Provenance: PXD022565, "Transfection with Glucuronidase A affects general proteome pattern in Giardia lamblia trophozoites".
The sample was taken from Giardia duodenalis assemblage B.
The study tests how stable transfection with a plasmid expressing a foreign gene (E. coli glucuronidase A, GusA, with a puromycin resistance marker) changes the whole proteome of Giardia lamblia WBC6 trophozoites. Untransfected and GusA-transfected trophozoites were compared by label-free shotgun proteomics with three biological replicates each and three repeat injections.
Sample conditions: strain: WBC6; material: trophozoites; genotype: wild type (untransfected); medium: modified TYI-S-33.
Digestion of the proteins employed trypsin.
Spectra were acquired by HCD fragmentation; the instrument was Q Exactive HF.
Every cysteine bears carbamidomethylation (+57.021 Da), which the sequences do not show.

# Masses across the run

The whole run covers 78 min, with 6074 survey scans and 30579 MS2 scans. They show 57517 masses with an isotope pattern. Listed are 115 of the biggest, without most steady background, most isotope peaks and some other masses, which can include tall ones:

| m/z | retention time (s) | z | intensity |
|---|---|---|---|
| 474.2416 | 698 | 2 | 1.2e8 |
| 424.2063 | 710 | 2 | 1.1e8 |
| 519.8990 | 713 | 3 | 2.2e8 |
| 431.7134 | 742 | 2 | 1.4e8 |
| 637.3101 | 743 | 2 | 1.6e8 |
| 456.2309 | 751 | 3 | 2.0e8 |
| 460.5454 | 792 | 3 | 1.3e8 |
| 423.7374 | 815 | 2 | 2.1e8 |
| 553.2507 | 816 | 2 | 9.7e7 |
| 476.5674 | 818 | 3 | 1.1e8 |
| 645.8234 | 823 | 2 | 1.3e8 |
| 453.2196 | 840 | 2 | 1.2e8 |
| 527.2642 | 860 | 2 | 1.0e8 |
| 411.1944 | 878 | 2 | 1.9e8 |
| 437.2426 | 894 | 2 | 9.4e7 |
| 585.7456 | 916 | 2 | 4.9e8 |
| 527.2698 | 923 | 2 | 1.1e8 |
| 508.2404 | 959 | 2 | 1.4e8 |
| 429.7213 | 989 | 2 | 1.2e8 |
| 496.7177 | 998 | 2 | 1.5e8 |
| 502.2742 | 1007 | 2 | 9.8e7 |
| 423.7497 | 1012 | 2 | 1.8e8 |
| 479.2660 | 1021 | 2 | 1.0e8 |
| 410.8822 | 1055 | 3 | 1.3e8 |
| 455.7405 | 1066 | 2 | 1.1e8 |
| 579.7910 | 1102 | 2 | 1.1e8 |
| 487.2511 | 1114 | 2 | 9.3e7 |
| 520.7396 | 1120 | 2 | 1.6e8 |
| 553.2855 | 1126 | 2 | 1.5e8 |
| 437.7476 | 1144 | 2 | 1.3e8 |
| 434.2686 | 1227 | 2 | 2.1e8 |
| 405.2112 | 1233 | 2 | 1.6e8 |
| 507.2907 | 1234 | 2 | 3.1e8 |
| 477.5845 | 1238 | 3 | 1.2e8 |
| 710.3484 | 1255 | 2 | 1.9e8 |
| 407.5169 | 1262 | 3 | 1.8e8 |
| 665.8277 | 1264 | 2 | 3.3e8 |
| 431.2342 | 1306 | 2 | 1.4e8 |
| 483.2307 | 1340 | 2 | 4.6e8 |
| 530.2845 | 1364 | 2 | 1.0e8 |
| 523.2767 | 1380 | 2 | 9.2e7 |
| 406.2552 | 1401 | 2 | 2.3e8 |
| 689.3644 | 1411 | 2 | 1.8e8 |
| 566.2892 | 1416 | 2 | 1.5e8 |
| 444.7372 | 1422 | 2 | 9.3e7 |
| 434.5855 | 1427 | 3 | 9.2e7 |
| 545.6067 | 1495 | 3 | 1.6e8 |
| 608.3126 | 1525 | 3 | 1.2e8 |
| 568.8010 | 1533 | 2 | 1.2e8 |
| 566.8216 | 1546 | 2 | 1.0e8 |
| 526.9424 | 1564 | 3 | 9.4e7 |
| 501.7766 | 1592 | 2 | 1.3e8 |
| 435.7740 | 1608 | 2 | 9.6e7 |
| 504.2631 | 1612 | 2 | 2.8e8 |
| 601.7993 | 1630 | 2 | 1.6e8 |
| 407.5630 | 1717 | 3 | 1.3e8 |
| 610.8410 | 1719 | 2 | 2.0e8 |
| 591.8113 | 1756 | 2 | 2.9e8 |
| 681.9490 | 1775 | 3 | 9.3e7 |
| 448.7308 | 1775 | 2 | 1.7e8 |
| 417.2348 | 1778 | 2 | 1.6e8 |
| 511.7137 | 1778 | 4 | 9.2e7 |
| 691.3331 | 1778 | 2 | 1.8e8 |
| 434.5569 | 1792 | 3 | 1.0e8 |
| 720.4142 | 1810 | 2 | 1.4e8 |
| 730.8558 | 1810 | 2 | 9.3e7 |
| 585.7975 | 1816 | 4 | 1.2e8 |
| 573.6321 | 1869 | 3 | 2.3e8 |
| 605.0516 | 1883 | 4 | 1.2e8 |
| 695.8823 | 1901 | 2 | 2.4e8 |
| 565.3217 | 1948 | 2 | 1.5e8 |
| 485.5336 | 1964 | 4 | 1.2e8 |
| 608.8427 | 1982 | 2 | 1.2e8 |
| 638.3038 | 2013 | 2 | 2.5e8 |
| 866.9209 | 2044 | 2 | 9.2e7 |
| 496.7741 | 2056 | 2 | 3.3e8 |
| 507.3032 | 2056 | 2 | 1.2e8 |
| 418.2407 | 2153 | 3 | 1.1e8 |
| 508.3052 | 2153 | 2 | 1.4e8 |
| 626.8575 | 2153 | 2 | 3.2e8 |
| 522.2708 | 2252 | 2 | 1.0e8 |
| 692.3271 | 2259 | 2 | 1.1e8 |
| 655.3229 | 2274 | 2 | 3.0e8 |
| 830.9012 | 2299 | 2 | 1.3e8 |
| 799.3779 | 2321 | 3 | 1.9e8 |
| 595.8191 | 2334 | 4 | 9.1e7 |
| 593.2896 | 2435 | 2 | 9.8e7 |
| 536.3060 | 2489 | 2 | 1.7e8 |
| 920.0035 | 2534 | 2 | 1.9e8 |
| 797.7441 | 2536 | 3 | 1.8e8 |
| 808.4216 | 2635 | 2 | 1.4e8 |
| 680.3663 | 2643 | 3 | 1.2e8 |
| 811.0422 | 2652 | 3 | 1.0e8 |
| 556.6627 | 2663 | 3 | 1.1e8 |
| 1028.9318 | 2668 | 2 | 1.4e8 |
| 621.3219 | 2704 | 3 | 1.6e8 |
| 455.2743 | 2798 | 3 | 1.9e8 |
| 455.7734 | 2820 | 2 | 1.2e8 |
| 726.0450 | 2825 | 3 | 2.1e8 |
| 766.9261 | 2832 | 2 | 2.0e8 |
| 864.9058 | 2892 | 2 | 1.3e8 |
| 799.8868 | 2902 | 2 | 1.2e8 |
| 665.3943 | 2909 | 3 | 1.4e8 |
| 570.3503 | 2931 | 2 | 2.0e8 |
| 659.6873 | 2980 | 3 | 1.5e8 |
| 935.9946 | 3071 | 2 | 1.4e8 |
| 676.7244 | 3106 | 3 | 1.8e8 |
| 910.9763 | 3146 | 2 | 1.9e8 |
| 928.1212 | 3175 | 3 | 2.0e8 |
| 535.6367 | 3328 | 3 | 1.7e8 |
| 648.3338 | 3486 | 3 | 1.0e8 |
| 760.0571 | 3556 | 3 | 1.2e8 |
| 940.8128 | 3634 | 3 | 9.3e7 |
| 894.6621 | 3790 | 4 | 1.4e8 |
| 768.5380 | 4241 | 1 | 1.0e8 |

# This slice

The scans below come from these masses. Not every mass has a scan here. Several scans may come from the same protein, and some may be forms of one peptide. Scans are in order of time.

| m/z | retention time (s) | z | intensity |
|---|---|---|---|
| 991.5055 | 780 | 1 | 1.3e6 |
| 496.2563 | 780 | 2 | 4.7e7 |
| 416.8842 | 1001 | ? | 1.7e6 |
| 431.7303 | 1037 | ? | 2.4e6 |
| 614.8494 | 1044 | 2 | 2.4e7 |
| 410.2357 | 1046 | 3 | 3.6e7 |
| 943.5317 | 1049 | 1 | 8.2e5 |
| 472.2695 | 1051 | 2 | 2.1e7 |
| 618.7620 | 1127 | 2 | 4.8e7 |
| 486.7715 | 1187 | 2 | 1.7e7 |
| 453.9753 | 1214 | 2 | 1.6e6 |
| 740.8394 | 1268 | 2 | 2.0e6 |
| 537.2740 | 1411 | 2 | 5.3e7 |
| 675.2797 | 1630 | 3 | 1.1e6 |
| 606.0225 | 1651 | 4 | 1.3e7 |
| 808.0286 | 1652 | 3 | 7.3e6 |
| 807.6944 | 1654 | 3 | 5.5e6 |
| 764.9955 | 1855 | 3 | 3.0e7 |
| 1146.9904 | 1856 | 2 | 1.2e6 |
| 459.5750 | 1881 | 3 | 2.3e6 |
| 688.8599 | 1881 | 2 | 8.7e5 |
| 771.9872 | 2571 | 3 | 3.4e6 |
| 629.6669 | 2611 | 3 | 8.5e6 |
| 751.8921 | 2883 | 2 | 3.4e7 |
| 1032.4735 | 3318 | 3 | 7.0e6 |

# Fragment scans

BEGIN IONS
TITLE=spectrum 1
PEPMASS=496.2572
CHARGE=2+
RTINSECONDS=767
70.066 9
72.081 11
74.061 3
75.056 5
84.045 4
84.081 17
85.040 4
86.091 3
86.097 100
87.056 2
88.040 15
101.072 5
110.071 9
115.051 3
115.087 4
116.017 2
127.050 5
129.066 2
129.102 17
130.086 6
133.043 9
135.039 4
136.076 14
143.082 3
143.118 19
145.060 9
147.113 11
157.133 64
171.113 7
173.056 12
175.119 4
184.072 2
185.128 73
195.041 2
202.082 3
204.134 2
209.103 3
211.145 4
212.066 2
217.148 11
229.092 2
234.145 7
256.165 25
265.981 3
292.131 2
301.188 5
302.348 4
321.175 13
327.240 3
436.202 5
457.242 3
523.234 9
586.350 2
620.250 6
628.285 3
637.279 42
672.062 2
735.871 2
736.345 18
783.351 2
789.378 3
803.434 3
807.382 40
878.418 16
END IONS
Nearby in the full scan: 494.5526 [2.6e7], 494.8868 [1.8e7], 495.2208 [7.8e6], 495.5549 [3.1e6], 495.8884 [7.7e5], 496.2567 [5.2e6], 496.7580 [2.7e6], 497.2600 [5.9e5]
Candidate: LAAVNSDSSK
Match confidence: 0.99
Fragment assignments:
* 147.113 = y1
* 234.145 = y2
* 321.175 = y3
* 436.202 = y4
* 523.234 = y5
* 637.279 = y6
* 736.345 = y7
* 807.382 = y8
* 878.418 = y9
* 185.128 = b2
* 256.165 = b3
* 129.102 = y1-H2O
* 130.086 = y1-NH3
* 620.250 = y6-NH3
* 789.378 = y8-H2O
* 157.133 = a2
* 115.087 = int. AA-CO
* 143.082 = int. AA
* 143.118 = int. AV-CO
* 171.113 = int. AV
* 184.072 = int. NS-H2O
* 202.082 = int. NS
* 72.081 = imm(V)
* 84.081 = imm(K-NH3)
* 86.097 = imm(L/I)
* 87.056 = imm(N)
* 88.040 = imm(D)

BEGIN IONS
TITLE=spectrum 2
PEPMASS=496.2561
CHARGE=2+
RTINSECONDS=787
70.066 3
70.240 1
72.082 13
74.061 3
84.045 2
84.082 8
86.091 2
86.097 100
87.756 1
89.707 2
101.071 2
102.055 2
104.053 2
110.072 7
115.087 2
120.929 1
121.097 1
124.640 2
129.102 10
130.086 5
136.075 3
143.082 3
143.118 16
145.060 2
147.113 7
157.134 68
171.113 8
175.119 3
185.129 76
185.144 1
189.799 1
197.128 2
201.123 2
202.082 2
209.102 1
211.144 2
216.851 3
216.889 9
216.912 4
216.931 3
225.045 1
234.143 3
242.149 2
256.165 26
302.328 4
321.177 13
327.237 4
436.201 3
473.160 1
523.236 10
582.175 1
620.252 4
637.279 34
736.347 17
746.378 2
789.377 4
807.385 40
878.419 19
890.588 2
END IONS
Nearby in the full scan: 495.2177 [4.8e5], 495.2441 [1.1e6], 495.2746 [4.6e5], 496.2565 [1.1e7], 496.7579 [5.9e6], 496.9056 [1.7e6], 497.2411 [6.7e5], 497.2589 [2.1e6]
The same precursor as scan 1 and at about the same time. Shared peaks include that scan's y2, y3, y4, y5, y6, y7, y8 and y9.
Candidate: LAAVNSDSSK
Match confidence: 0.99
Fragment assignments:
* 147.113 = y1
* 234.143 = y2
* 321.177 = y3
* 436.201 = y4
* 523.236 = y5
* 637.279 = y6
* 736.347 = y7
* 807.385 = y8
* 878.419 = y9
* 185.129 = b2
* 256.165 = b3
* 129.102 = y1-H2O
* 130.086 = y1-NH3
* 620.252 = y6-NH3
* 789.377 = y8-H2O
* 157.134 = a2
* 115.087 = int. AA-CO
* 143.082 = int. AA
* 143.118 = int. AV-CO
* 171.113 = int. AV
* 202.082 = int. NS
* 242.149 = int. AAV
* 72.082 = imm(V)
* 84.082 = imm(K-NH3)
* 86.097 = imm(L/I)

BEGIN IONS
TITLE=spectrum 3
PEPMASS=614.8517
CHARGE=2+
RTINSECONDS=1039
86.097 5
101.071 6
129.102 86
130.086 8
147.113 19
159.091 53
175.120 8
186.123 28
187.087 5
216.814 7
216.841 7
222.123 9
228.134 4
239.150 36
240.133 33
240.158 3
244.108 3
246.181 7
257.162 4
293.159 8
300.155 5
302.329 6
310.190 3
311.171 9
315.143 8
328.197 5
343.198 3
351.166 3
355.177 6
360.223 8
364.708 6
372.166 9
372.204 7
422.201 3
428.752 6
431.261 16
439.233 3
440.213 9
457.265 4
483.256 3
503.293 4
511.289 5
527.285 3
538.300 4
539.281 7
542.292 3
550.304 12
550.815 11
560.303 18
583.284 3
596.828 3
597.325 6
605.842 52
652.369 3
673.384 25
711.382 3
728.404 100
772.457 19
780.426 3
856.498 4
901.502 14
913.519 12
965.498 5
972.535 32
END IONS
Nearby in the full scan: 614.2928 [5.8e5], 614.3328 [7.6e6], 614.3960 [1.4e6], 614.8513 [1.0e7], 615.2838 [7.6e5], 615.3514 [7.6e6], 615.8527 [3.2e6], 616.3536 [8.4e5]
Candidate: QKAEVIEANVK
Match confidence: 0.90
Fragment assignments:
* 147.113 = y1
* 246.181 = y2
* 360.223 = y3
* 431.261 = y4
* 560.303 = y5
* 673.384 = y6
* 772.457 = y7
* 901.502 = y8
* 972.535 = y9
* 550.815 = y10 2+
* 257.162 = b2
* 328.197 = b3
* 129.102 = y1-H2O
* 130.086 = y1-NH3
* 343.198 = y3-NH3
* 542.292 = y5-H2O
* 239.150 = b2-H2O
* 240.133 = b2-NH3
* 310.190 = b3-H2O
* 311.171 = b3-NH3
* 439.233 = b4-H2O
* 440.213 = b4-NH3
* 538.300 = b5-H2O
* 539.281 = b5-NH3
* 652.369 = b6-NH3
* 780.426 = b7-H2O
* 965.498 = b9-H2O
* 483.256 = b9-H2O 2+
* 101.071 = a1
* 605.842 = precursor-H2O 2+
* 300.155 = int. AEV
* 86.097 = imm(L/I)
Looks chimeric with: GAWGKPQGTVAR (2+, m/z 614.33): y1 175.120, b3 315.143, b4 372.166, y5 503.293, y7 728.404, y8 856.498, y9 913.519

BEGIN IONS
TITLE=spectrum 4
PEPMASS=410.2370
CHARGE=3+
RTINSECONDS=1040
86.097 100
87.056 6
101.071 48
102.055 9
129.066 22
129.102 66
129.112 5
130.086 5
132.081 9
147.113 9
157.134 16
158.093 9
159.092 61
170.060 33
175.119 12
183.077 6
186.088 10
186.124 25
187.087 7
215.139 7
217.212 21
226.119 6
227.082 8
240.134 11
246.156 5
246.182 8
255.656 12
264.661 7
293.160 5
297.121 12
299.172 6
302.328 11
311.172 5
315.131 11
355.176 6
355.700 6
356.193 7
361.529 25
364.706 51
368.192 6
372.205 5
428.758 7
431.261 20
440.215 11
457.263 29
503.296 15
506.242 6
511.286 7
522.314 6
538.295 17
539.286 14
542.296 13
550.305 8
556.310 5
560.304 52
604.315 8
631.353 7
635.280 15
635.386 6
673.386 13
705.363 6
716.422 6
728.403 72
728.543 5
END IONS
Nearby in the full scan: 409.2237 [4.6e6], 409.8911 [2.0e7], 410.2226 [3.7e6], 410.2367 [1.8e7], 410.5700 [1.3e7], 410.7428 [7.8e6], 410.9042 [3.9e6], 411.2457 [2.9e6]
Same neutral mass as scan 3, at another charge and at about the same time. The peaks in common include scan 3's y1, y2, y4, y5 and y6.
Candidate: QKAEVIEANVK
Match confidence: 0.90
Fragment assignments:
* 147.113 = y1
* 246.182 = y2
* 431.261 = y4
* 560.304 = y5
* 673.386 = y6
* 556.310 = b5
* 129.102 = y1-H2O
* 130.086 = y1-NH3
* 542.296 = y5-H2O
* 240.134 = b2-NH3
* 311.172 = b3-NH3
* 440.215 = b4-NH3
* 538.295 = b5-H2O
* 539.286 = b5-NH3
* 101.071 = a1
* 297.121 = int. EAN-H2O
* 315.131 = int. EAN
* 86.097 = imm(L/I)
* 87.056 = imm(N)
* 102.055 = imm(E)

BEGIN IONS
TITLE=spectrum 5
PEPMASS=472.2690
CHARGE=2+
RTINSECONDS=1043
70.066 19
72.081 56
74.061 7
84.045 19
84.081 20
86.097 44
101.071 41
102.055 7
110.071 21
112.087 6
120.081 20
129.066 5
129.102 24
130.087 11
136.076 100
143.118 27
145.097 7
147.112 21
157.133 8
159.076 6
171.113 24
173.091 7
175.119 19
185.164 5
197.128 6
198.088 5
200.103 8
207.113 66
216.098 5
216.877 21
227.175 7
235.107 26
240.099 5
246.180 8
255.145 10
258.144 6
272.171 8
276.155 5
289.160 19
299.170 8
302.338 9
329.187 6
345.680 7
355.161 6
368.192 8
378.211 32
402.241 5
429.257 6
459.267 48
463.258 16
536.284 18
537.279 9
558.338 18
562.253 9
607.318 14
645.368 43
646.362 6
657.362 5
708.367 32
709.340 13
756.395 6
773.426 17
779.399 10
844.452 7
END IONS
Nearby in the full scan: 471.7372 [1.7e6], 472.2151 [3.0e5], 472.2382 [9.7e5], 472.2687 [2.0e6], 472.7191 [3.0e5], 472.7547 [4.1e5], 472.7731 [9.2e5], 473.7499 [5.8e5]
Candidate: VAQSVGLGGR
Match confidence: 0.99
Fragment assignments:
* 175.119 = y1
* 289.160 = y3
* 402.241 = y4
* 459.267 = y5
* 558.338 = y6
* 645.368 = y7
* 773.426 = y8
* 844.452 = y9
* 171.113 = b2
* 299.170 = b3
* 756.395 = y8-NH3
* 378.211 = y8-H2O 2+
* 368.192 = b4-H2O
* 143.118 = a2
* 463.258 = precursor-H2O 2+
* 72.081 = imm(V)
* 84.045 = imm(Q-NH3)
* 86.097 = imm(L/I)
* 101.071 = imm(Q)
* 112.087 = imm(R-NH3)
Looks chimeric with: YATATYPR (2+, m/z 471.74): b2 235.107, y2 272.171, y4 536.284, y5 607.318, y6 708.367, y7 779.399

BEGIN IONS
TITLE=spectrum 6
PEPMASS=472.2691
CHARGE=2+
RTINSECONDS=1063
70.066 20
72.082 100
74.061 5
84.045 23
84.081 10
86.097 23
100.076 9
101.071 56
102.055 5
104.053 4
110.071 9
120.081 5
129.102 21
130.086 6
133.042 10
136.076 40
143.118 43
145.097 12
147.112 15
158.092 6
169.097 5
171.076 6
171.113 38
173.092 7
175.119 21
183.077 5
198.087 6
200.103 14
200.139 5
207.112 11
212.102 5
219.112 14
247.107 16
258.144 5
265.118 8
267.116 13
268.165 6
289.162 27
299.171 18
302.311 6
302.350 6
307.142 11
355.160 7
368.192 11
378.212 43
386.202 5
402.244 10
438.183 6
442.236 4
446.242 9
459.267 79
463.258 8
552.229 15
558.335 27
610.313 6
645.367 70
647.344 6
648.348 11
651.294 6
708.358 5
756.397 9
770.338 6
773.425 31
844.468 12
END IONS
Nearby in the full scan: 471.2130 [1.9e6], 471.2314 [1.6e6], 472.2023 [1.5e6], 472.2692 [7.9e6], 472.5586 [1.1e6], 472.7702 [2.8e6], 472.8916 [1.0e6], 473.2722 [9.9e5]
The same precursor as scan 5 and at about the same time. Recurring here: scan 5's y1, y3, y4, y5, y6, y7, y8 and y9.
Candidate: VAQSVGLGGR
Match confidence: 0.99
Fragment assignments:
* 175.119 = y1
* 289.162 = y3
* 402.244 = y4
* 459.267 = y5
* 558.335 = y6
* 645.367 = y7
* 773.425 = y8
* 844.468 = y9
* 171.113 = b2
* 299.171 = b3
* 386.202 = b4
* 158.092 = y1-NH3
* 442.236 = y5-NH3
* 756.397 = y8-NH3
* 378.212 = y8-H2O 2+
* 368.192 = b4-H2O
* 143.118 = a2
* 200.103 = int. AQ
* 72.082 = imm(V)
* 84.045 = imm(Q-NH3)
* 86.097 = imm(L/I)
* 101.071 = imm(Q)

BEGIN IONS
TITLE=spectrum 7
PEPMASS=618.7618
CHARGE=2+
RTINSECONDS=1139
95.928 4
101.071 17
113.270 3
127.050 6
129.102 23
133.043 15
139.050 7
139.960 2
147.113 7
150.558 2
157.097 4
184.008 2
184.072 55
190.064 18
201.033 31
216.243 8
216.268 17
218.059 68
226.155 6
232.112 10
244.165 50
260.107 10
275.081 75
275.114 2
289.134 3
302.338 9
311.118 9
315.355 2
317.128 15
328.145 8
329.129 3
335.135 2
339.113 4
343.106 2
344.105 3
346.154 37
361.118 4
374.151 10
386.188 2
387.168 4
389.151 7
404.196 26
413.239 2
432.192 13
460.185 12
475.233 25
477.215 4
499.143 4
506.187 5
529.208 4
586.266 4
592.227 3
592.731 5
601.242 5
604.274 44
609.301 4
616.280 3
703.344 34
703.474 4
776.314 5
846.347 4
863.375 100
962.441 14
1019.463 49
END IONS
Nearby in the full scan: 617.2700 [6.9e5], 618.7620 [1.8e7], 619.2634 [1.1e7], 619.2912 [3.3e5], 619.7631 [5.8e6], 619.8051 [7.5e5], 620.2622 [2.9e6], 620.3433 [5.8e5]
Candidate: GCGVCVEACPK
Match confidence: 0.99
Fragment assignments:
* 147.113 = y1
* 244.165 = y2
* 404.196 = y3
* 475.233 = y4
* 604.274 = y5
* 703.344 = y6
* 863.375 = y7
* 432.192 = y7 2+
* 962.441 = y8
* 1019.463 = y9
* 218.059 = b2
* 275.081 = b3
* 374.151 = b4
* 129.102 = y1-H2O
* 226.155 = y2-H2O
* 386.188 = y3-H2O
* 387.168 = y3-NH3
* 586.266 = y5-H2O
* 846.347 = y7-NH3
* 190.064 = a2
* 346.154 = a4
* 157.097 = int. GV
* 232.112 = int. VC-CO
* 260.107 = int. VC
* 317.128 = int. CGV
* 329.129 = int. ACP
* 343.106 = int. EAC-H2O
* 361.118 = int. EAC
* 389.151 = int. CVE
* 460.185 = int. CVEA
* 133.043 = imm(C(cam))

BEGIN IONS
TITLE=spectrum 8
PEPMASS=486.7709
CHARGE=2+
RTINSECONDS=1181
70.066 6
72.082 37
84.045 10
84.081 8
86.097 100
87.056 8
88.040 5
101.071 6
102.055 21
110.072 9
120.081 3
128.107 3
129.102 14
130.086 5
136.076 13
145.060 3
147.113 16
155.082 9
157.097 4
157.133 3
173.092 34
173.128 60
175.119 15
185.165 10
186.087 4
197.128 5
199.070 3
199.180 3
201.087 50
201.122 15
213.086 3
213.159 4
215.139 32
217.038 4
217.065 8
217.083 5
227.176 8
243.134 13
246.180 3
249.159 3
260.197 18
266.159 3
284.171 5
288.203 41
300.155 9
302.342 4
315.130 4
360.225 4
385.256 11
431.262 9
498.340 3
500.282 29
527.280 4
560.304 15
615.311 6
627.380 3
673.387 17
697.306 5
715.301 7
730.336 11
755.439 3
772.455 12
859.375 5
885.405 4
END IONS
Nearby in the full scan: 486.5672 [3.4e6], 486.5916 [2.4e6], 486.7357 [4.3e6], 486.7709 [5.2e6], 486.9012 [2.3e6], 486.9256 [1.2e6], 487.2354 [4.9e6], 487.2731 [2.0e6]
Compared with scan 3, this peptide measures about 256.16 Da lighter. Shared peaks include that scan's y1, y2, y3, y4, y5, y6 and y7.
Candidate: AEVIEANVK
Match confidence: 0.99
Fragment assignments:
* 147.113 = y1
* 246.180 = y2
* 360.225 = y3
* 431.262 = y4
* 560.304 = y5
* 673.387 = y6
* 772.455 = y7
* 201.087 = b2
* 300.155 = b3
* 129.102 = y1-H2O
* 130.086 = y1-NH3
* 173.092 = a2
* 315.130 = int. EAN
* 72.082 = imm(V)
* 84.045 = imm(E-H2O)
* 84.081 = imm(K-NH3)
* 86.097 = imm(L/I)
* 87.056 = imm(N)
* 102.055 = imm(E)
Looks chimeric with: LEDDPDLR (2+, m/z 486.74): y1 175.119, b2 243.134, y2 288.203, y4 500.282, y5 615.311, y6 730.336, y7 859.375

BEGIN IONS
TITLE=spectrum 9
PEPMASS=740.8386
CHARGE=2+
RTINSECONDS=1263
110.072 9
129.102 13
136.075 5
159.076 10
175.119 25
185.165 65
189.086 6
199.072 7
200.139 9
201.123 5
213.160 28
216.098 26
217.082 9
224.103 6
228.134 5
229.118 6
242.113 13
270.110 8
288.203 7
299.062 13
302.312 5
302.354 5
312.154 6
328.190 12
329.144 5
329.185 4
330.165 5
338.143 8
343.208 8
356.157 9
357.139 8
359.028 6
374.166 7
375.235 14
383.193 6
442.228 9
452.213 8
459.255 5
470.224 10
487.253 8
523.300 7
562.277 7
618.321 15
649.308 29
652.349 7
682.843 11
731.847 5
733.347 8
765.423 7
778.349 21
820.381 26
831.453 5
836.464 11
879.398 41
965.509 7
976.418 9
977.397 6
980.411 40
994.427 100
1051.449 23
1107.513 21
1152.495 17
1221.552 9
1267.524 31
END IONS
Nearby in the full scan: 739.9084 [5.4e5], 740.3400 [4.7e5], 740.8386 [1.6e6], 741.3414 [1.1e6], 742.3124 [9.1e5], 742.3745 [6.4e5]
Candidate: GTTNIDTESCNLR
Match confidence: 0.99
Fragment assignments:
* 175.119 = y1
* 288.203 = y2
* 562.277 = y4
* 649.308 = y5
* 778.349 = y6
* 879.398 = y7
* 994.427 = y8
* 1107.513 = y9
* 1221.552 = y10
* 159.076 = b2
* 374.166 = b4
* 487.253 = b5
* 976.418 = y8-H2O
* 977.397 = y8-NH3
* 242.113 = b3-H2O
* 356.157 = b4-H2O
* 357.139 = b4-NH3
* 470.224 = b5-NH3
* 459.255 = a5
* 312.154 = int. IDT-H2O
* 329.185 = int. TNI
* 330.165 = int. IDT

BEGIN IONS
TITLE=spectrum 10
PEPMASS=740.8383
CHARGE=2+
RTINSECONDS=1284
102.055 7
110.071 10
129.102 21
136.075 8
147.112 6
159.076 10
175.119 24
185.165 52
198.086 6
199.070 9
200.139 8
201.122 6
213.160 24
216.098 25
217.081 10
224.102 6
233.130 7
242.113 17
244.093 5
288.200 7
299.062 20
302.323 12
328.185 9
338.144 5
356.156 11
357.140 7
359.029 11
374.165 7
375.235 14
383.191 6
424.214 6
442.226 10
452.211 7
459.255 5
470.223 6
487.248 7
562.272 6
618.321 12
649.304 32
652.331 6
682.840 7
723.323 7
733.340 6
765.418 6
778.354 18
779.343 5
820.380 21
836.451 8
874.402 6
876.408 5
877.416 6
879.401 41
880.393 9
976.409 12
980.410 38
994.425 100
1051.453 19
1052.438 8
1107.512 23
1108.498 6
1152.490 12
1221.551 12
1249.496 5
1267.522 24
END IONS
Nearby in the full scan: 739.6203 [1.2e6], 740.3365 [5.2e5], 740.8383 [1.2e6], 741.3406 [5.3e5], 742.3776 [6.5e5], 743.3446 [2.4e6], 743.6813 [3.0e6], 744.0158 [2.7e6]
The same precursor as scan 9 and at about the same time. The peaks in common include that scan's y2, y4, y5, y6, y7, y8, y9 and y10.
Candidate: GTTNIDTESCNLR
Match confidence: 0.99
Fragment assignments:
* 175.119 = y1
* 288.200 = y2
* 562.272 = y4
* 649.304 = y5
* 778.354 = y6
* 879.401 = y7
* 994.425 = y8
* 1107.512 = y9
* 1221.551 = y10
* 159.076 = b2
* 374.165 = b4
* 487.248 = b5
* 976.409 = y8-H2O
* 242.113 = b3-H2O
* 356.156 = b4-H2O
* 357.140 = b4-NH3
* 470.223 = b5-NH3
* 459.255 = a5
* 102.055 = imm(E)

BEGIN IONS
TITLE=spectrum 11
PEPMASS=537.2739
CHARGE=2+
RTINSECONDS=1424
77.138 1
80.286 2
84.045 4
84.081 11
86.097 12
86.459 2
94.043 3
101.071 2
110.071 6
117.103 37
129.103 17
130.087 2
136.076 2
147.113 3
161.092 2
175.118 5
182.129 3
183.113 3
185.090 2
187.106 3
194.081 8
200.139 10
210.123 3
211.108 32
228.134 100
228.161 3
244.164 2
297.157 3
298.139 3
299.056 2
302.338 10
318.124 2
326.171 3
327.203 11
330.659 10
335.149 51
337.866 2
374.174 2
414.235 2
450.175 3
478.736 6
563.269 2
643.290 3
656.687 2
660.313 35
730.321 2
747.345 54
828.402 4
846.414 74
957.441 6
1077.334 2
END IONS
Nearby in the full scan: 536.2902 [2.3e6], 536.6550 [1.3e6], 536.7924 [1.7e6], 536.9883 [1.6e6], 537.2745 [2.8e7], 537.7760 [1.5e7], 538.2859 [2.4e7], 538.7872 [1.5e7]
Candidate: VQVSPLDCR
Match confidence: 0.99
Fragment assignments:
* 175.118 = y1
* 335.149 = y2
* 450.175 = y3
* 660.313 = y5
* 330.659 = y5 2+
* 747.345 = y6
* 374.174 = y6 2+
* 846.414 = y7
* 228.134 = b2
* 327.203 = b3
* 414.235 = b4
* 318.124 = y2-NH3
* 643.290 = y5-NH3
* 730.321 = y6-NH3
* 828.402 = y7-H2O
* 957.441 = y8-NH3
* 478.736 = y8-H2O 2+
* 210.123 = b2-H2O
* 211.108 = b2-NH3
* 200.139 = a2
* 185.090 = int. SP
* 187.106 = int. VS
* 326.171 = int. PLD
* 84.045 = imm(Q-NH3)
* 86.097 = imm(L/I)
* 101.071 = imm(Q)

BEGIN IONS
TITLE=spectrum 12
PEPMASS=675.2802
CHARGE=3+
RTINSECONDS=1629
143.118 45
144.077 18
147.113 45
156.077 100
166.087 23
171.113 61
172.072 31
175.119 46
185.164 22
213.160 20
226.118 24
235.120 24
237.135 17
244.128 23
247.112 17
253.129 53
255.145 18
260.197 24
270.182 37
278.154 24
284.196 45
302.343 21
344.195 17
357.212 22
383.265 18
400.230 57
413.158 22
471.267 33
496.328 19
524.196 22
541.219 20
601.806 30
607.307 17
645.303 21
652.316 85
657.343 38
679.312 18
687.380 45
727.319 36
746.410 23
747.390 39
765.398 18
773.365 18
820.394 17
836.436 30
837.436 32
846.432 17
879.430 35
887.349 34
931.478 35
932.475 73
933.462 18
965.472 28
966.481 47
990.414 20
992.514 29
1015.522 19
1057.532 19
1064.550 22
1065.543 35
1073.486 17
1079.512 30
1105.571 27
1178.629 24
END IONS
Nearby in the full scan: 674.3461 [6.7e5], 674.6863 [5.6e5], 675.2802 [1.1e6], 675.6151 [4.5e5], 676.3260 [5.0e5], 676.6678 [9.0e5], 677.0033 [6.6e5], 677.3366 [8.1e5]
Candidate: KENCIQCGFCSVQCPH
Match confidence: 0.99
Fragment assignments:
* 156.077 = y1
* 253.129 = y2
* 413.158 = y3
* 541.219 = y4
* 727.319 = y6
* 887.349 = y7
* 645.303 = b5
* 773.365 = b6
* 990.414 = b8
* 235.120 = y2-H2O
* 524.196 = y4-NH3
* 344.195 = a3

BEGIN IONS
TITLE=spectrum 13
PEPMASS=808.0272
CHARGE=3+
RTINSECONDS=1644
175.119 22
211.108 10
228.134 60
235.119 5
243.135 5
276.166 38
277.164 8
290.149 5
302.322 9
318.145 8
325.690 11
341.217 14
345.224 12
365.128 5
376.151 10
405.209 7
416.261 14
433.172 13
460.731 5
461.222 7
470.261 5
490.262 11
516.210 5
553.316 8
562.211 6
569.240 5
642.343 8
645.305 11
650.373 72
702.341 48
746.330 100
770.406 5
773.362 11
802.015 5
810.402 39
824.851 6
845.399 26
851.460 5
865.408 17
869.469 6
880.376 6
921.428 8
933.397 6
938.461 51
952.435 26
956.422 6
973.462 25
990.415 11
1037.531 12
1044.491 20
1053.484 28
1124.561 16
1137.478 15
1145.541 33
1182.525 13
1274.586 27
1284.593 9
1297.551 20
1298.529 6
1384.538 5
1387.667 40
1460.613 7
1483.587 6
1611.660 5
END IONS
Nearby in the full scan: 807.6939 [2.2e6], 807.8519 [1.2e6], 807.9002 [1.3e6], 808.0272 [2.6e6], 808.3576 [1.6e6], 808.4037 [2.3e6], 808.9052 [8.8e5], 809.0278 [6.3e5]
Candidate: KENCIQCGFCSVQCPHAAVR picked at isotope +1
Match confidence: 0.99
Fragment assignments:
* 175.119 = y1
* 345.224 = y3
* 416.261 = y4
* 553.316 = y5
* 277.164 = y5 2+
* 650.373 = y6
* 325.690 = y6 2+
* 810.402 = y7
* 938.461 = y8
* 1037.531 = y9
* 1124.561 = y10
* 1284.593 = y11
* 824.851 = y14 2+
* 645.305 = b5
* 773.362 = b6
* 933.397 = b7
* 990.415 = b8
* 1137.478 = b9
* 569.240 = b9 2+
* 1384.538 = b11
* 1611.660 = b13
* 921.428 = y8-NH3
* 461.222 = y8-NH3 2+
* 880.376 = y15-NH3 2+
* 802.015 = precursor-NH3 3+
* 365.128 = int. CGF
* 562.211 = int. CIQC

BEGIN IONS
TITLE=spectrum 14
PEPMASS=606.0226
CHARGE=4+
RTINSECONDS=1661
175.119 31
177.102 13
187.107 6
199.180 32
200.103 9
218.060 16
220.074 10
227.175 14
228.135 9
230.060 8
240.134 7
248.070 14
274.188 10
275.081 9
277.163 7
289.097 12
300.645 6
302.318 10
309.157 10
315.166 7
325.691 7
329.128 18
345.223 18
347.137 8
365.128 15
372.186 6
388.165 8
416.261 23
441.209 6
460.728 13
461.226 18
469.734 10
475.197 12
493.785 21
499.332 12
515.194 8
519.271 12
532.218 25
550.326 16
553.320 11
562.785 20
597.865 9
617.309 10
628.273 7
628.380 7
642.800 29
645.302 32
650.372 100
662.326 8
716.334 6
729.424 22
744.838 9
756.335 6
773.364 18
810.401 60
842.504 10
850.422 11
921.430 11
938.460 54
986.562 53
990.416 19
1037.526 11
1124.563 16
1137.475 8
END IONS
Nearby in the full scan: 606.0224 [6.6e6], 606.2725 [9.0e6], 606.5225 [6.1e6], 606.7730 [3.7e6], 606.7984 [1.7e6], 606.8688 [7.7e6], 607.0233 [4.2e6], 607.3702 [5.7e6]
Relative to scan 12, the neutral mass is about 397.24 Da heavier. The peaks in common include scan 12's b5, b6 and b8. Moved by the same mass: that scan's y1 to 553.320 (y5 here), y2 to 650.372 (y6 here), y3 to 810.401 (y7 here), y4 to 938.460 (y8 here), y6 to 1124.563 (y10 here).
Candidate: KENCIQCGFCSVQCPHAAVR
Match confidence: 0.99
Fragment assignments:
* 175.119 = y1
* 274.188 = y2
* 345.223 = y3
* 416.261 = y4
* 553.320 = y5
* 277.163 = y5 2+
* 650.372 = y6
* 325.691 = y6 2+
* 810.401 = y7
* 938.460 = y8
* 469.734 = y8 2+
* 1037.526 = y9
* 519.271 = y9 2+
* 1124.563 = y10
* 562.785 = y10 2+
* 642.800 = y11 2+
* 716.334 = y12 2+
* 744.838 = y13 2+
* 372.186 = b3
* 532.218 = b4
* 645.302 = b5
* 773.364 = b6
* 990.416 = b8
* 1137.475 = b9
* 921.430 = y8-NH3
* 461.226 = y8-NH3 2+
* 240.134 = b2-H2O
* 515.194 = b4-NH3
* 628.273 = b5-NH3
* 756.335 = b6-NH3
* 617.309 = a5
* 187.107 = int. SV
* 218.060 = int. CG
* 220.074 = int. CS-CO
* 228.135 = int. VQ
* 230.060 = int. CS-H2O
* 248.070 = int. CS
* 275.081 = int. NC
* 289.097 = int. QC
* 315.166 = int. SVQ
* 329.128 = int. CSV-H2O
* 347.137 = int. CSV
* 365.128 = int. CGF
* 388.165 = int. NCI
* 475.197 = int. CSVQ
Looks chimeric with: LLGSLTEPVKR (2+, m/z 606.87): b2 227.175, y4 499.332, y5 628.380, y6 729.424, y7 842.504, y9 986.562

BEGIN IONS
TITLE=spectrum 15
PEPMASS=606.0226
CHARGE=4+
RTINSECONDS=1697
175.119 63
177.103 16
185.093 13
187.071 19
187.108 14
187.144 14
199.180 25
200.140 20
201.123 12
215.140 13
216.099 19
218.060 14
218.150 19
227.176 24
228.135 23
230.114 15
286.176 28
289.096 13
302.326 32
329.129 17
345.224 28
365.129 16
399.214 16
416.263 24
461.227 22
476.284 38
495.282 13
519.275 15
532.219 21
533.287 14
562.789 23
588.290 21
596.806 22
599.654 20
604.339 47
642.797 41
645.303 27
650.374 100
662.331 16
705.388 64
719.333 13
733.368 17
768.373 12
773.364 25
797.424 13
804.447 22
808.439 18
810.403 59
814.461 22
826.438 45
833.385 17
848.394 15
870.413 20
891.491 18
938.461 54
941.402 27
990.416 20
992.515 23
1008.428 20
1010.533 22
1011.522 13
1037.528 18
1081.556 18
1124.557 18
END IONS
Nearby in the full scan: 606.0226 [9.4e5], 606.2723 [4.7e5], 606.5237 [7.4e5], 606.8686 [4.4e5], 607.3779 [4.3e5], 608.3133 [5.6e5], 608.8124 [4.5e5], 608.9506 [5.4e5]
Same precursor as scan 14. The peaks in common include that scan's y6, y7, y8, y9, y9 2+, y10, y10 2+ and y11 2+.
Candidate: KENCIQCGFCSVQCPHAAVR
Match confidence: 0.99
Fragment assignments:
* 175.119 = y1
* 345.224 = y3
* 416.263 = y4
* 650.374 = y6
* 810.403 = y7
* 938.461 = y8
* 1037.528 = y9
* 519.275 = y9 2+
* 1124.557 = y10
* 562.789 = y10 2+
* 642.797 = y11 2+
* 532.219 = b4
* 645.303 = b5
* 773.364 = b6
* 990.416 = b8
* 461.227 = y8-NH3 2+
* 365.129 = int. CGF
Looks chimeric with: GESVRPLSPSVTQSTLR (3+, m/z 605.33): b2 187.071, y4 476.284, y5 604.339, y6 705.388, b8 826.438, y8 891.491, b10 1010.533

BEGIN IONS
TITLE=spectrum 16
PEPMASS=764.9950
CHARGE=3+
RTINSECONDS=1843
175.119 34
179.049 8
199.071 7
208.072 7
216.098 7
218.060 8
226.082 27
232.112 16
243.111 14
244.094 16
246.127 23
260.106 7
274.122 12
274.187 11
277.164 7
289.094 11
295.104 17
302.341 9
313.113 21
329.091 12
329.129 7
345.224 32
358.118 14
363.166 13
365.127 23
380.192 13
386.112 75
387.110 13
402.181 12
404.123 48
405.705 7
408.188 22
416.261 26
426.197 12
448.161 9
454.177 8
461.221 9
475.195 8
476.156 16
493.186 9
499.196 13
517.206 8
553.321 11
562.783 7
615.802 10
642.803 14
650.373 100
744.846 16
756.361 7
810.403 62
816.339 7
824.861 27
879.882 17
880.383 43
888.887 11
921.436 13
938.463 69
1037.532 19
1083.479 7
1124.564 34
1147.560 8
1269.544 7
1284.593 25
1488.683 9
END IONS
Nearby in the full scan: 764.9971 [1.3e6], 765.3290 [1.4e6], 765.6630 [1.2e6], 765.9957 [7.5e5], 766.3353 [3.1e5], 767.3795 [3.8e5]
Relative to scan 14, this peptide measures about 128.10 Da lighter. The peaks in common include that scan's y6, y7, y8, y9, y10, y10 2+, y11 2+ and y13 2+. Shifted by that mass: scan 14's b3 to 244.094 (b2 here), b4 to 404.123 (b3 here), b5 to 517.206 (b4 here).
Candidate: ENCIQCGFCSVQCPHAAVR
Match confidence: 0.99
Fragment assignments:
* 175.119 = y1
* 274.187 = y2
* 345.224 = y3
* 416.261 = y4
* 553.321 = y5
* 277.164 = y5 2+
* 650.373 = y6
* 810.403 = y7
* 405.705 = y7 2+
* 938.463 = y8
* 1037.532 = y9
* 1124.564 = y10
* 562.783 = y10 2+
* 1284.593 = y11
* 642.803 = y11 2+
* 1488.683 = y13
* 744.846 = y13 2+
* 824.861 = y14 2+
* 888.887 = y15 2+
* 244.094 = b2
* 404.123 = b3
* 517.206 = b4
* 921.436 = y8-NH3
* 461.221 = y8-NH3 2+
* 879.882 = y15-H2O 2+
* 880.383 = y15-NH3 2+
* 226.082 = b2-H2O
* 386.112 = b3-H2O
* 499.196 = b4-H2O
* 216.098 = a2
* 218.060 = int. CG
* 246.127 = int. CI-CO
* 274.122 = int. CI
* 289.094 = int. QC
* 365.127 = int. CGF
* 402.181 = int. CIQ
* 475.195 = int. CSVQ
* 493.186 = int. QCGF

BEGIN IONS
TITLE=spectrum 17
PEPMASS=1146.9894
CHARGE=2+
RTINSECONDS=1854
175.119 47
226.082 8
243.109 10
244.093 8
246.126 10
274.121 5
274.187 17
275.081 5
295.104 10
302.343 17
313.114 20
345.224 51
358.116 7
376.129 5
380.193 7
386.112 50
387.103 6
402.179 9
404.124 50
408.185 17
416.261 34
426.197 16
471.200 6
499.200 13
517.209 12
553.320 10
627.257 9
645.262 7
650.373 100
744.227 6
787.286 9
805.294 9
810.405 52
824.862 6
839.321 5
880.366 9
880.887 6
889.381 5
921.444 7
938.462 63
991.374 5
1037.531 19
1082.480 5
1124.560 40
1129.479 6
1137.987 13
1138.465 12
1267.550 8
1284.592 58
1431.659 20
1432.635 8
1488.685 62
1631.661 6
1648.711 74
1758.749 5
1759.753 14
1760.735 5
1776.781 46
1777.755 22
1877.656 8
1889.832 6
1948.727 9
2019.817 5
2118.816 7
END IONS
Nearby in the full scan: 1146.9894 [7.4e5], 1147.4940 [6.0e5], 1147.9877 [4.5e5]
Same neutral mass as scan 16, at another charge and at about the same time. Shared peaks include scan 16's y6, y7, y8, y9, y10, y11, y13 and y14 2+.
Candidate: ENCIQCGFCSVQCPHAAVR
Match confidence: 0.99
Fragment assignments:
* 175.119 = y1
* 274.187 = y2
* 345.224 = y3
* 416.261 = y4
* 553.320 = y5
* 650.373 = y6
* 810.405 = y7
* 938.462 = y8
* 1037.531 = y9
* 1124.560 = y10
* 1284.592 = y11
* 1431.659 = y12
* 1488.685 = y13
* 1648.711 = y14
* 824.862 = y14 2+
* 1776.781 = y15
* 1082.480 = y18 2+
* 244.093 = b2
* 404.124 = b3
* 517.209 = b4
* 645.262 = b5
* 805.294 = b6
* 921.444 = y8-NH3
* 1758.749 = y15-H2O
* 1759.753 = y15-NH3
* 880.366 = y15-NH3 2+
* 226.082 = b2-H2O
* 386.112 = b3-H2O
* 499.200 = b4-H2O
* 627.257 = b5-H2O
* 787.286 = b6-H2O
* 991.374 = b8-H2O
* 376.129 = a3
* 1137.987 = precursor-H2O 2+
* 1138.465 = precursor-NH3 2+
* 246.126 = int. CI-CO
* 274.121 = int. CI
* 275.081 = int. NC
* 402.179 = int. CIQ

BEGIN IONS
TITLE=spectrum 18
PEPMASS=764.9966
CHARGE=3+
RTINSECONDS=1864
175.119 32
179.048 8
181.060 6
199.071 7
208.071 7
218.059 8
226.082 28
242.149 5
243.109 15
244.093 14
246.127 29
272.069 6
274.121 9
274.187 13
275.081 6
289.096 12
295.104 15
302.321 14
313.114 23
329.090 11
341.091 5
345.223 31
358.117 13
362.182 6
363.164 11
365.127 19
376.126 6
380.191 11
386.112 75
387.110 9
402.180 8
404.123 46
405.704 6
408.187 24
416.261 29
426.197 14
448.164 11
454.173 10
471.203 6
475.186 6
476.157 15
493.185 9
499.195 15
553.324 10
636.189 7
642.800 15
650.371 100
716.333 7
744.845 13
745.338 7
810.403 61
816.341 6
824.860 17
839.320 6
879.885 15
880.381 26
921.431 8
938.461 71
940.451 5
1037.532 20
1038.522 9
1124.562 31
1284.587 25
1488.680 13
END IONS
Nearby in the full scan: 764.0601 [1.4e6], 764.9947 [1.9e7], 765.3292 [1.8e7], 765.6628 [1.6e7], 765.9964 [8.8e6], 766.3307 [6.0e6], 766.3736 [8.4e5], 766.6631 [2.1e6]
The same neutral mass as scan 17, in a different charge state and at about the same time. Shared peaks include that scan's y6, y7, y8, y9, y10, y11, y13 and y14 2+.
Candidate: ENCIQCGFCSVQCPHAAVR
Match confidence: 0.99
Fragment assignments:
* 175.119 = y1
* 274.187 = y2
* 345.223 = y3
* 416.261 = y4
* 553.324 = y5
* 650.371 = y6
* 810.403 = y7
* 405.704 = y7 2+
* 938.461 = y8
* 1037.532 = y9
* 1124.562 = y10
* 1284.587 = y11
* 642.800 = y11 2+
* 716.333 = y12 2+
* 1488.680 = y13
* 744.845 = y13 2+
* 824.860 = y14 2+
* 244.093 = b2
* 404.123 = b3
* 921.431 = y8-NH3
* 816.341 = y14-NH3 2+
* 879.885 = y15-H2O 2+
* 880.381 = y15-NH3 2+
* 226.082 = b2-H2O
* 386.112 = b3-H2O
* 499.195 = b4-H2O
* 376.126 = a3
* 218.059 = int. CG
* 242.149 = int. IQ
* 246.127 = int. CI-CO
* 274.121 = int. CI
* 275.081 = int. NC
* 289.096 = int. QC
* 365.127 = int. CGF
* 402.180 = int. CIQ
* 493.185 = int. QCGF

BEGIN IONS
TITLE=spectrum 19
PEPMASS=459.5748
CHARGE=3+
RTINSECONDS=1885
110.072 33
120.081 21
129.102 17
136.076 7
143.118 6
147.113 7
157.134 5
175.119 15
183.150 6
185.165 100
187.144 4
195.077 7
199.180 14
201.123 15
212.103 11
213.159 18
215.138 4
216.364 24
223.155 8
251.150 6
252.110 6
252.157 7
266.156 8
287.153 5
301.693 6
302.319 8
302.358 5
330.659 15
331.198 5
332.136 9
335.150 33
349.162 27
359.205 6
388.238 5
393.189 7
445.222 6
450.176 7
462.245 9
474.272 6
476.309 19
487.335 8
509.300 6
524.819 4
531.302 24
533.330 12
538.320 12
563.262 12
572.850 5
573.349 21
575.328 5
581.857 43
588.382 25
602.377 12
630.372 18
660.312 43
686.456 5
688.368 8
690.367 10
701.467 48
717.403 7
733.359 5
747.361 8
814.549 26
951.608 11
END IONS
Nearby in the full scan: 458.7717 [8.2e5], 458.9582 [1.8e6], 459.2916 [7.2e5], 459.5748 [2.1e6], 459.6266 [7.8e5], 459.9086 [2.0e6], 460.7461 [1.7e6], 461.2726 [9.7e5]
Against scan 11, this peptide measures about 303.17 Da heavier. Recurring here: scan 11's y1, y2, y3, y5 and y5 2+. Shifted by that mass: that scan's b2 to 531.302 (b4 here), b3 to 630.372 (b5 here), b4 to 717.403 (b6 here).
Candidate: FRVQVSPLDCR
Match confidence: 0.99
Fragment assignments:
* 175.119 = y1
* 335.150 = y2
* 450.176 = y3
* 563.262 = y4
* 660.312 = y5
* 330.659 = y5 2+
* 531.302 = b4
* 266.156 = b4 2+
* 630.372 = b5
* 717.403 = b6
* 359.205 = b6 2+
* 287.153 = b2-NH3
* 602.377 = a5
* 120.081 = imm(F)
Looks chimeric with: IVPNHILTALRK (3+, m/z 458.96): y1 147.113, b2 213.159, y4 487.335, y5 588.382, y6 701.467, y7 814.549, y8 951.608

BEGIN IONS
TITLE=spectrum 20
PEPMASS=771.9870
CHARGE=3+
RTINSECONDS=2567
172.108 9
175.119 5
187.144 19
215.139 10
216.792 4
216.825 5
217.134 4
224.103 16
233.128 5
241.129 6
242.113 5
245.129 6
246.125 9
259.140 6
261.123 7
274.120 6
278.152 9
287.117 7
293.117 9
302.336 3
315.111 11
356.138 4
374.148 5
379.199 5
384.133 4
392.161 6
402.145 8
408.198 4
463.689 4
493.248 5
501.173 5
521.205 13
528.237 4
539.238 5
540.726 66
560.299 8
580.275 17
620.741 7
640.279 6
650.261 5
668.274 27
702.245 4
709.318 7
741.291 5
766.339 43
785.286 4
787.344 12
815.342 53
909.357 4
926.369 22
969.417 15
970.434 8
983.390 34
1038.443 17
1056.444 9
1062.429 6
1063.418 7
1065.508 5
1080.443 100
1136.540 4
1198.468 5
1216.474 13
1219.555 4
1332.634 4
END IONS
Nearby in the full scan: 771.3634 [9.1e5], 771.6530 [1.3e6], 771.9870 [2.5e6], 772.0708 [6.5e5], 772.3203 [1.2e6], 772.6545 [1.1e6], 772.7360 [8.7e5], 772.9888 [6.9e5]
Candidate: FPYMEFP[Oxidation]GSCPGCGESNTMK picked at isotope +2
Match confidence: 0.85
Competing matches: FPYM[Oxidation]EFPGSCPGCGESNTMK picked at isotope +2 0.05
The peaks do not settle the modification site.
Fragment assignments under the best match:
* 278.152 = y2
* 379.199 = y3
* 493.248 = y4
* 580.275 = y5
* 709.318 = y6
* 766.339 = y7
* 926.369 = y8
* 463.689 = y8 2+
* 983.390 = y9
* 1080.443 = y10
* 540.726 = y10 2+
* 620.741 = y11 2+
* 245.129 = b2
* 668.274 = b5
* 815.342 = b6
* 261.123 = y2-NH3
* 1062.429 = y10-H2O
* 1063.418 = y10-NH3
* 650.261 = b5-H2O
* 217.134 = a2
* 640.279 = a5
* 787.344 = a6
* 315.111 = int. CPG
* 392.161 = int. PYM
* 402.145 = int. GSCP
* 501.173 = int. PGCGE
* 521.205 = int. PYME

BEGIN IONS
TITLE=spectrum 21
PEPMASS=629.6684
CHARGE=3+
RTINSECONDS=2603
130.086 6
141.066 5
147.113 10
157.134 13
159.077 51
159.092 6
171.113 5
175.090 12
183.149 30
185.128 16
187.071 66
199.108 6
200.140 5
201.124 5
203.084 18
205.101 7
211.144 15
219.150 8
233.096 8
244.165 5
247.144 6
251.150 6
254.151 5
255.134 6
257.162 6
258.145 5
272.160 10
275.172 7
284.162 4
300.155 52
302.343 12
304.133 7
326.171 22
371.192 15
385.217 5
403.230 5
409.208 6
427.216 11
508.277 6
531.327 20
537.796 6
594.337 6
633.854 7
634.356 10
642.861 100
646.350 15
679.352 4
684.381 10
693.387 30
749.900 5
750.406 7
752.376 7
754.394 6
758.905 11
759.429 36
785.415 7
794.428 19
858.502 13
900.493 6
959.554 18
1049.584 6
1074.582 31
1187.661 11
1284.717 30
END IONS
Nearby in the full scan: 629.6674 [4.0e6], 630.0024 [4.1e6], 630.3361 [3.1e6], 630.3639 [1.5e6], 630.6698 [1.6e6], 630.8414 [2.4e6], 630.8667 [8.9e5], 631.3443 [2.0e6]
Candidate: DALAMTPIDTVLDKQQK
Match confidence: 0.99
Fragment assignments:
* 147.113 = y1
* 275.172 = y2
* 403.230 = y3
* 531.327 = y4
* 646.350 = y5
* 759.429 = y6
* 858.502 = y7
* 959.554 = y8
* 1074.582 = y9
* 537.796 = y9 2+
* 1187.661 = y10
* 594.337 = y10 2+
* 1284.717 = y11
* 642.861 = y11 2+
* 693.387 = y12 2+
* 758.905 = y13 2+
* 794.428 = y14 2+
* 187.071 = b2
* 300.155 = b3
* 371.192 = b4
* 130.086 = y1-NH3
* 257.162 = y2-H2O
* 258.145 = y2-NH3
* 385.217 = y3-H2O
* 633.854 = y11-H2O 2+
* 634.356 = y11-NH3 2+
* 684.381 = y12-H2O 2+
* 749.900 = y13-H2O 2+
* 785.415 = y14-H2O 2+
* 159.077 = a2
* 272.160 = a3
* 157.134 = int. AL-CO
* 171.113 = int. TP-CO
* 175.090 = int. AM-CO
* 183.149 = int. PI-CO
* 185.128 = int. AL
* 199.108 = int. TP
* 201.124 = int. TV
* 203.084 = int. AM
* 205.101 = int. MT-CO
* 211.144 = int. PI
* 233.096 = int. MT
* 304.133 = int. AMT
* 326.171 = int. PID
* 427.216 = int. TPID
* 750.406 = y13-H2O 2+ M+1

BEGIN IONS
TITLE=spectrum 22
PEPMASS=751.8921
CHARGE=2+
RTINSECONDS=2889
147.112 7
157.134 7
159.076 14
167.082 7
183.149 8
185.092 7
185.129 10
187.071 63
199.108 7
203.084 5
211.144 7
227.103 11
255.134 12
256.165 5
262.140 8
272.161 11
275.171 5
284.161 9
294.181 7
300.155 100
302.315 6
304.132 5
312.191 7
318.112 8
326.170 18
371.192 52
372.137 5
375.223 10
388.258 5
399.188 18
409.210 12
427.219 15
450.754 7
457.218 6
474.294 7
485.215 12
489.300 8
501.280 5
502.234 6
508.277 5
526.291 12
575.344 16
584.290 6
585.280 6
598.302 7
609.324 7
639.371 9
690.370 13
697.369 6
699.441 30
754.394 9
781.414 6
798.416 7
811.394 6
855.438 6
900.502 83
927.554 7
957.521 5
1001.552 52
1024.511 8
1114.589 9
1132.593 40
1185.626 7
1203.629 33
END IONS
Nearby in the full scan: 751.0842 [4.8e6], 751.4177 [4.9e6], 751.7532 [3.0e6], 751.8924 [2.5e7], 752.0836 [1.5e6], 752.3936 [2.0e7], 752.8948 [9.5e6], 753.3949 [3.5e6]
Against scan 21, the neutral mass is about 384.21 Da lighter. The peaks in common include that scan's b2, b3, b4 and y1. Moved by the same mass: scan 21's y5 to 262.140 (y2 here), y6 to 375.223 (y3 here), y7 to 474.294 (y4 here), y8 to 575.344 (y5 here), y9 to 690.370 (y6 here).
Candidate: DALAMTPIDTVLDK
Match confidence: 0.99
Fragment assignments:
* 147.112 = y1
* 262.140 = y2
* 375.223 = y3
* 474.294 = y4
* 575.344 = y5
* 690.370 = y6
* 900.502 = y8
* 450.754 = y8 2+
* 1001.552 = y9
* 501.280 = y9 2+
* 1132.593 = y10
* 1203.629 = y11
* 187.071 = b2
* 300.155 = b3
* 371.192 = b4
* 502.234 = b5
* 1114.589 = y10-H2O
* 1185.626 = y11-H2O
* 159.076 = a2
* 272.161 = a3
* 157.134 = int. AL-CO
* 183.149 = int. PI-CO
* 185.129 = int. AL
* 199.108 = int. TP
* 203.084 = int. AM
* 211.144 = int. PI
* 256.165 = int. ALA
* 294.181 = int. TPI-H2O
* 304.132 = int. AMT
* 312.191 = int. TPI
* 326.170 = int. PID
* 427.219 = int. TPID
* 526.291 = int. PIDTV
* 639.371 = int. PIDTVL

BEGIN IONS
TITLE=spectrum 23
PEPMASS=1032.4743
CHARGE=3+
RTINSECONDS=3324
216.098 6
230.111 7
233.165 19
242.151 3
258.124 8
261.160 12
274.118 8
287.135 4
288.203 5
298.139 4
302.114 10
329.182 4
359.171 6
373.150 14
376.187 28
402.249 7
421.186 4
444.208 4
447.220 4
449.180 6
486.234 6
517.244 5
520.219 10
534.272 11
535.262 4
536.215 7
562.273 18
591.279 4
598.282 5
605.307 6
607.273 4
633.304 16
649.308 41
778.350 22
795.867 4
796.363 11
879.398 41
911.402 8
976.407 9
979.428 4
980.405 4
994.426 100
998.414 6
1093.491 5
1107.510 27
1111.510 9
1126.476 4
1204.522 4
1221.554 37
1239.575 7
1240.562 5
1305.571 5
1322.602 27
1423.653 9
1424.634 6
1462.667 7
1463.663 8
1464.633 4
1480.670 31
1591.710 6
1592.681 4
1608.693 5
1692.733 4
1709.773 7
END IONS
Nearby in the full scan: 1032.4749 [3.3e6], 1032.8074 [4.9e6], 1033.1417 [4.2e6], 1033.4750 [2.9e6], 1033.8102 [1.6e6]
Relative to scan 9, the neutral mass is about 1614.74 Da heavier. Shared peaks include scan 9's y2, y5, y6, y7, y8, y9 and y10.
Candidate: LFDWAYDSLQFTQGTTNIDTESCNLR
Match confidence: 0.99
Fragment assignments:
* 288.203 = y2
* 402.249 = y3
* 649.308 = y5
* 778.350 = y6
* 879.398 = y7
* 994.426 = y8
* 1107.510 = y9
* 1221.554 = y10
* 1322.602 = y11
* 1423.653 = y12
* 1480.670 = y13
* 1709.773 = y15
* 261.160 = b2
* 376.187 = b3
* 562.273 = b4
* 633.304 = b5
* 796.363 = b6
* 911.402 = b7
* 998.414 = b8
* 1111.510 = b9
* 1239.575 = b10
* 976.407 = y8-H2O
* 1204.522 = y10-NH3
* 1305.571 = y11-NH3
* 1462.667 = y13-H2O
* 1591.710 = y14-NH3
* 795.867 = y14-H2O 2+
* 1692.733 = y15-NH3
* 980.405 = b8-H2O
* 1093.491 = b9-H2O
* 233.165 = a2
* 534.272 = a4
* 605.307 = a5
* 216.098 = int. TN
* 242.151 = int. LQ
* 258.124 = int. WA
* 274.118 = int. DW-CO
* 287.135 = int. TQG
* 302.114 = int. DW
* 329.182 = int. SLQ
* 373.150 = int. DWA
* 421.186 = int. WAY
* 444.208 = int. DSLQ
* 449.180 = int. FDW
* 520.219 = int. FDWA
* 536.215 = int. DWAY
* 1463.663 = y13-H2O M+1

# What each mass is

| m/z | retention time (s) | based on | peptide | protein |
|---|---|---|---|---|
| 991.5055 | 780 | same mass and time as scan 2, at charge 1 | LAAVNSDSSK | pyruvate dehydrogenase (NADP(+)) (A0A132NWP1) |
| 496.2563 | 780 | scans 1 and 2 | LAAVNSDSSK | pyruvate dehydrogenase (NADP(+)) (A0A132NWP1) |
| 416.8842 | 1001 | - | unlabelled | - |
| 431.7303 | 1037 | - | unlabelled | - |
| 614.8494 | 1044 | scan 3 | QKAEVIEANVK | pyruvate dehydrogenase (NADP(+)) (A0A132NWP1) |
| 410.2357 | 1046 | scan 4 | QKAEVIEANVK | pyruvate dehydrogenase (NADP(+)) (A0A132NWP1) |
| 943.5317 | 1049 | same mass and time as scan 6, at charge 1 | VAQSVGLGGR | pyruvate dehydrogenase (NADP(+)) (A0A132NWP1) |
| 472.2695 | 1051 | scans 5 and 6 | VAQSVGLGGR | pyruvate dehydrogenase (NADP(+)) (A0A132NWP1) |
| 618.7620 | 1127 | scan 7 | GCGVCVEACPK | pyruvate dehydrogenase (NADP(+)) (A0A132NWP1) |
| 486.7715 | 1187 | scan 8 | AEVIEANVK | pyruvate dehydrogenase (NADP(+)) (A0A132NWP1) |
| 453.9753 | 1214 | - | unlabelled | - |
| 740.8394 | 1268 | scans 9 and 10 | GTTNIDTESCNLR | pyruvate dehydrogenase (NADP(+)) (A0A132NWP1) |
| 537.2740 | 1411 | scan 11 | VQVSPLDCR | pyruvate dehydrogenase (NADP(+)) (A0A132NWP1) |
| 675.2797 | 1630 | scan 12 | KENCIQCGFCSVQCPH | pyruvate dehydrogenase (NADP(+)) (A0A132NWP1) |
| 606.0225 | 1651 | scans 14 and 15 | KENCIQCGFCSVQCPHAAVR | pyruvate dehydrogenase (NADP(+)) (A0A132NWP1) |
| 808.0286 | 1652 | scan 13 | KENCIQCGFCSVQCPHAAVR picked at isotope +1 | pyruvate dehydrogenase (NADP(+)) (A0A132NWP1) |
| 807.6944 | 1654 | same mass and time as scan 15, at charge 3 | KENCIQCGFCSVQCPHAAVR | pyruvate dehydrogenase (NADP(+)) (A0A132NWP1) |
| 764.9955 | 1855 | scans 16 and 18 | ENCIQCGFCSVQCPHAAVR | pyruvate dehydrogenase (NADP(+)) (A0A132NWP1) |
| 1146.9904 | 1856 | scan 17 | ENCIQCGFCSVQCPHAAVR | pyruvate dehydrogenase (NADP(+)) (A0A132NWP1) |
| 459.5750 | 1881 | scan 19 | FRVQVSPLDCR | pyruvate dehydrogenase (NADP(+)) (A0A132NWP1) |
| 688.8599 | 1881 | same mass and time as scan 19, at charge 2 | FRVQVSPLDCR | pyruvate dehydrogenase (NADP(+)) (A0A132NWP1) |
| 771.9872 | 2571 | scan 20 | FPYMEFP[Oxidation]GSCPGCGESNTMK picked at isotope +2 (site uncertain) | pyruvate dehydrogenase (NADP(+)) (A0A132NWP1) |
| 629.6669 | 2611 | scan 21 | DALAMTPIDTVLDKQQK | pyruvate dehydrogenase (NADP(+)) (A0A132NWP1) |
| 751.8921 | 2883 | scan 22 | DALAMTPIDTVLDK | pyruvate dehydrogenase (NADP(+)) (A0A132NWP1) |
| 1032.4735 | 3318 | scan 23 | LFDWAYDSLQFTQGTTNIDTESCNLR | pyruvate dehydrogenase (NADP(+)) (A0A132NWP1) |

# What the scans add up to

- Scans 1, 2, 3, 4, 5, 6, 7, 8, 9, 10, 11, 12, 13, 14, 15, 16, 17, 18, 19, 20, 21, 22 and 23: 15 peptides of pyruvate dehydrogenase (NADP(+)) (QR46_1528, A0A132NWP1). These scans cover residues 572-581, 619-629, 721-740, 766-775, 778-842 and 848-867 of its 1253 residues.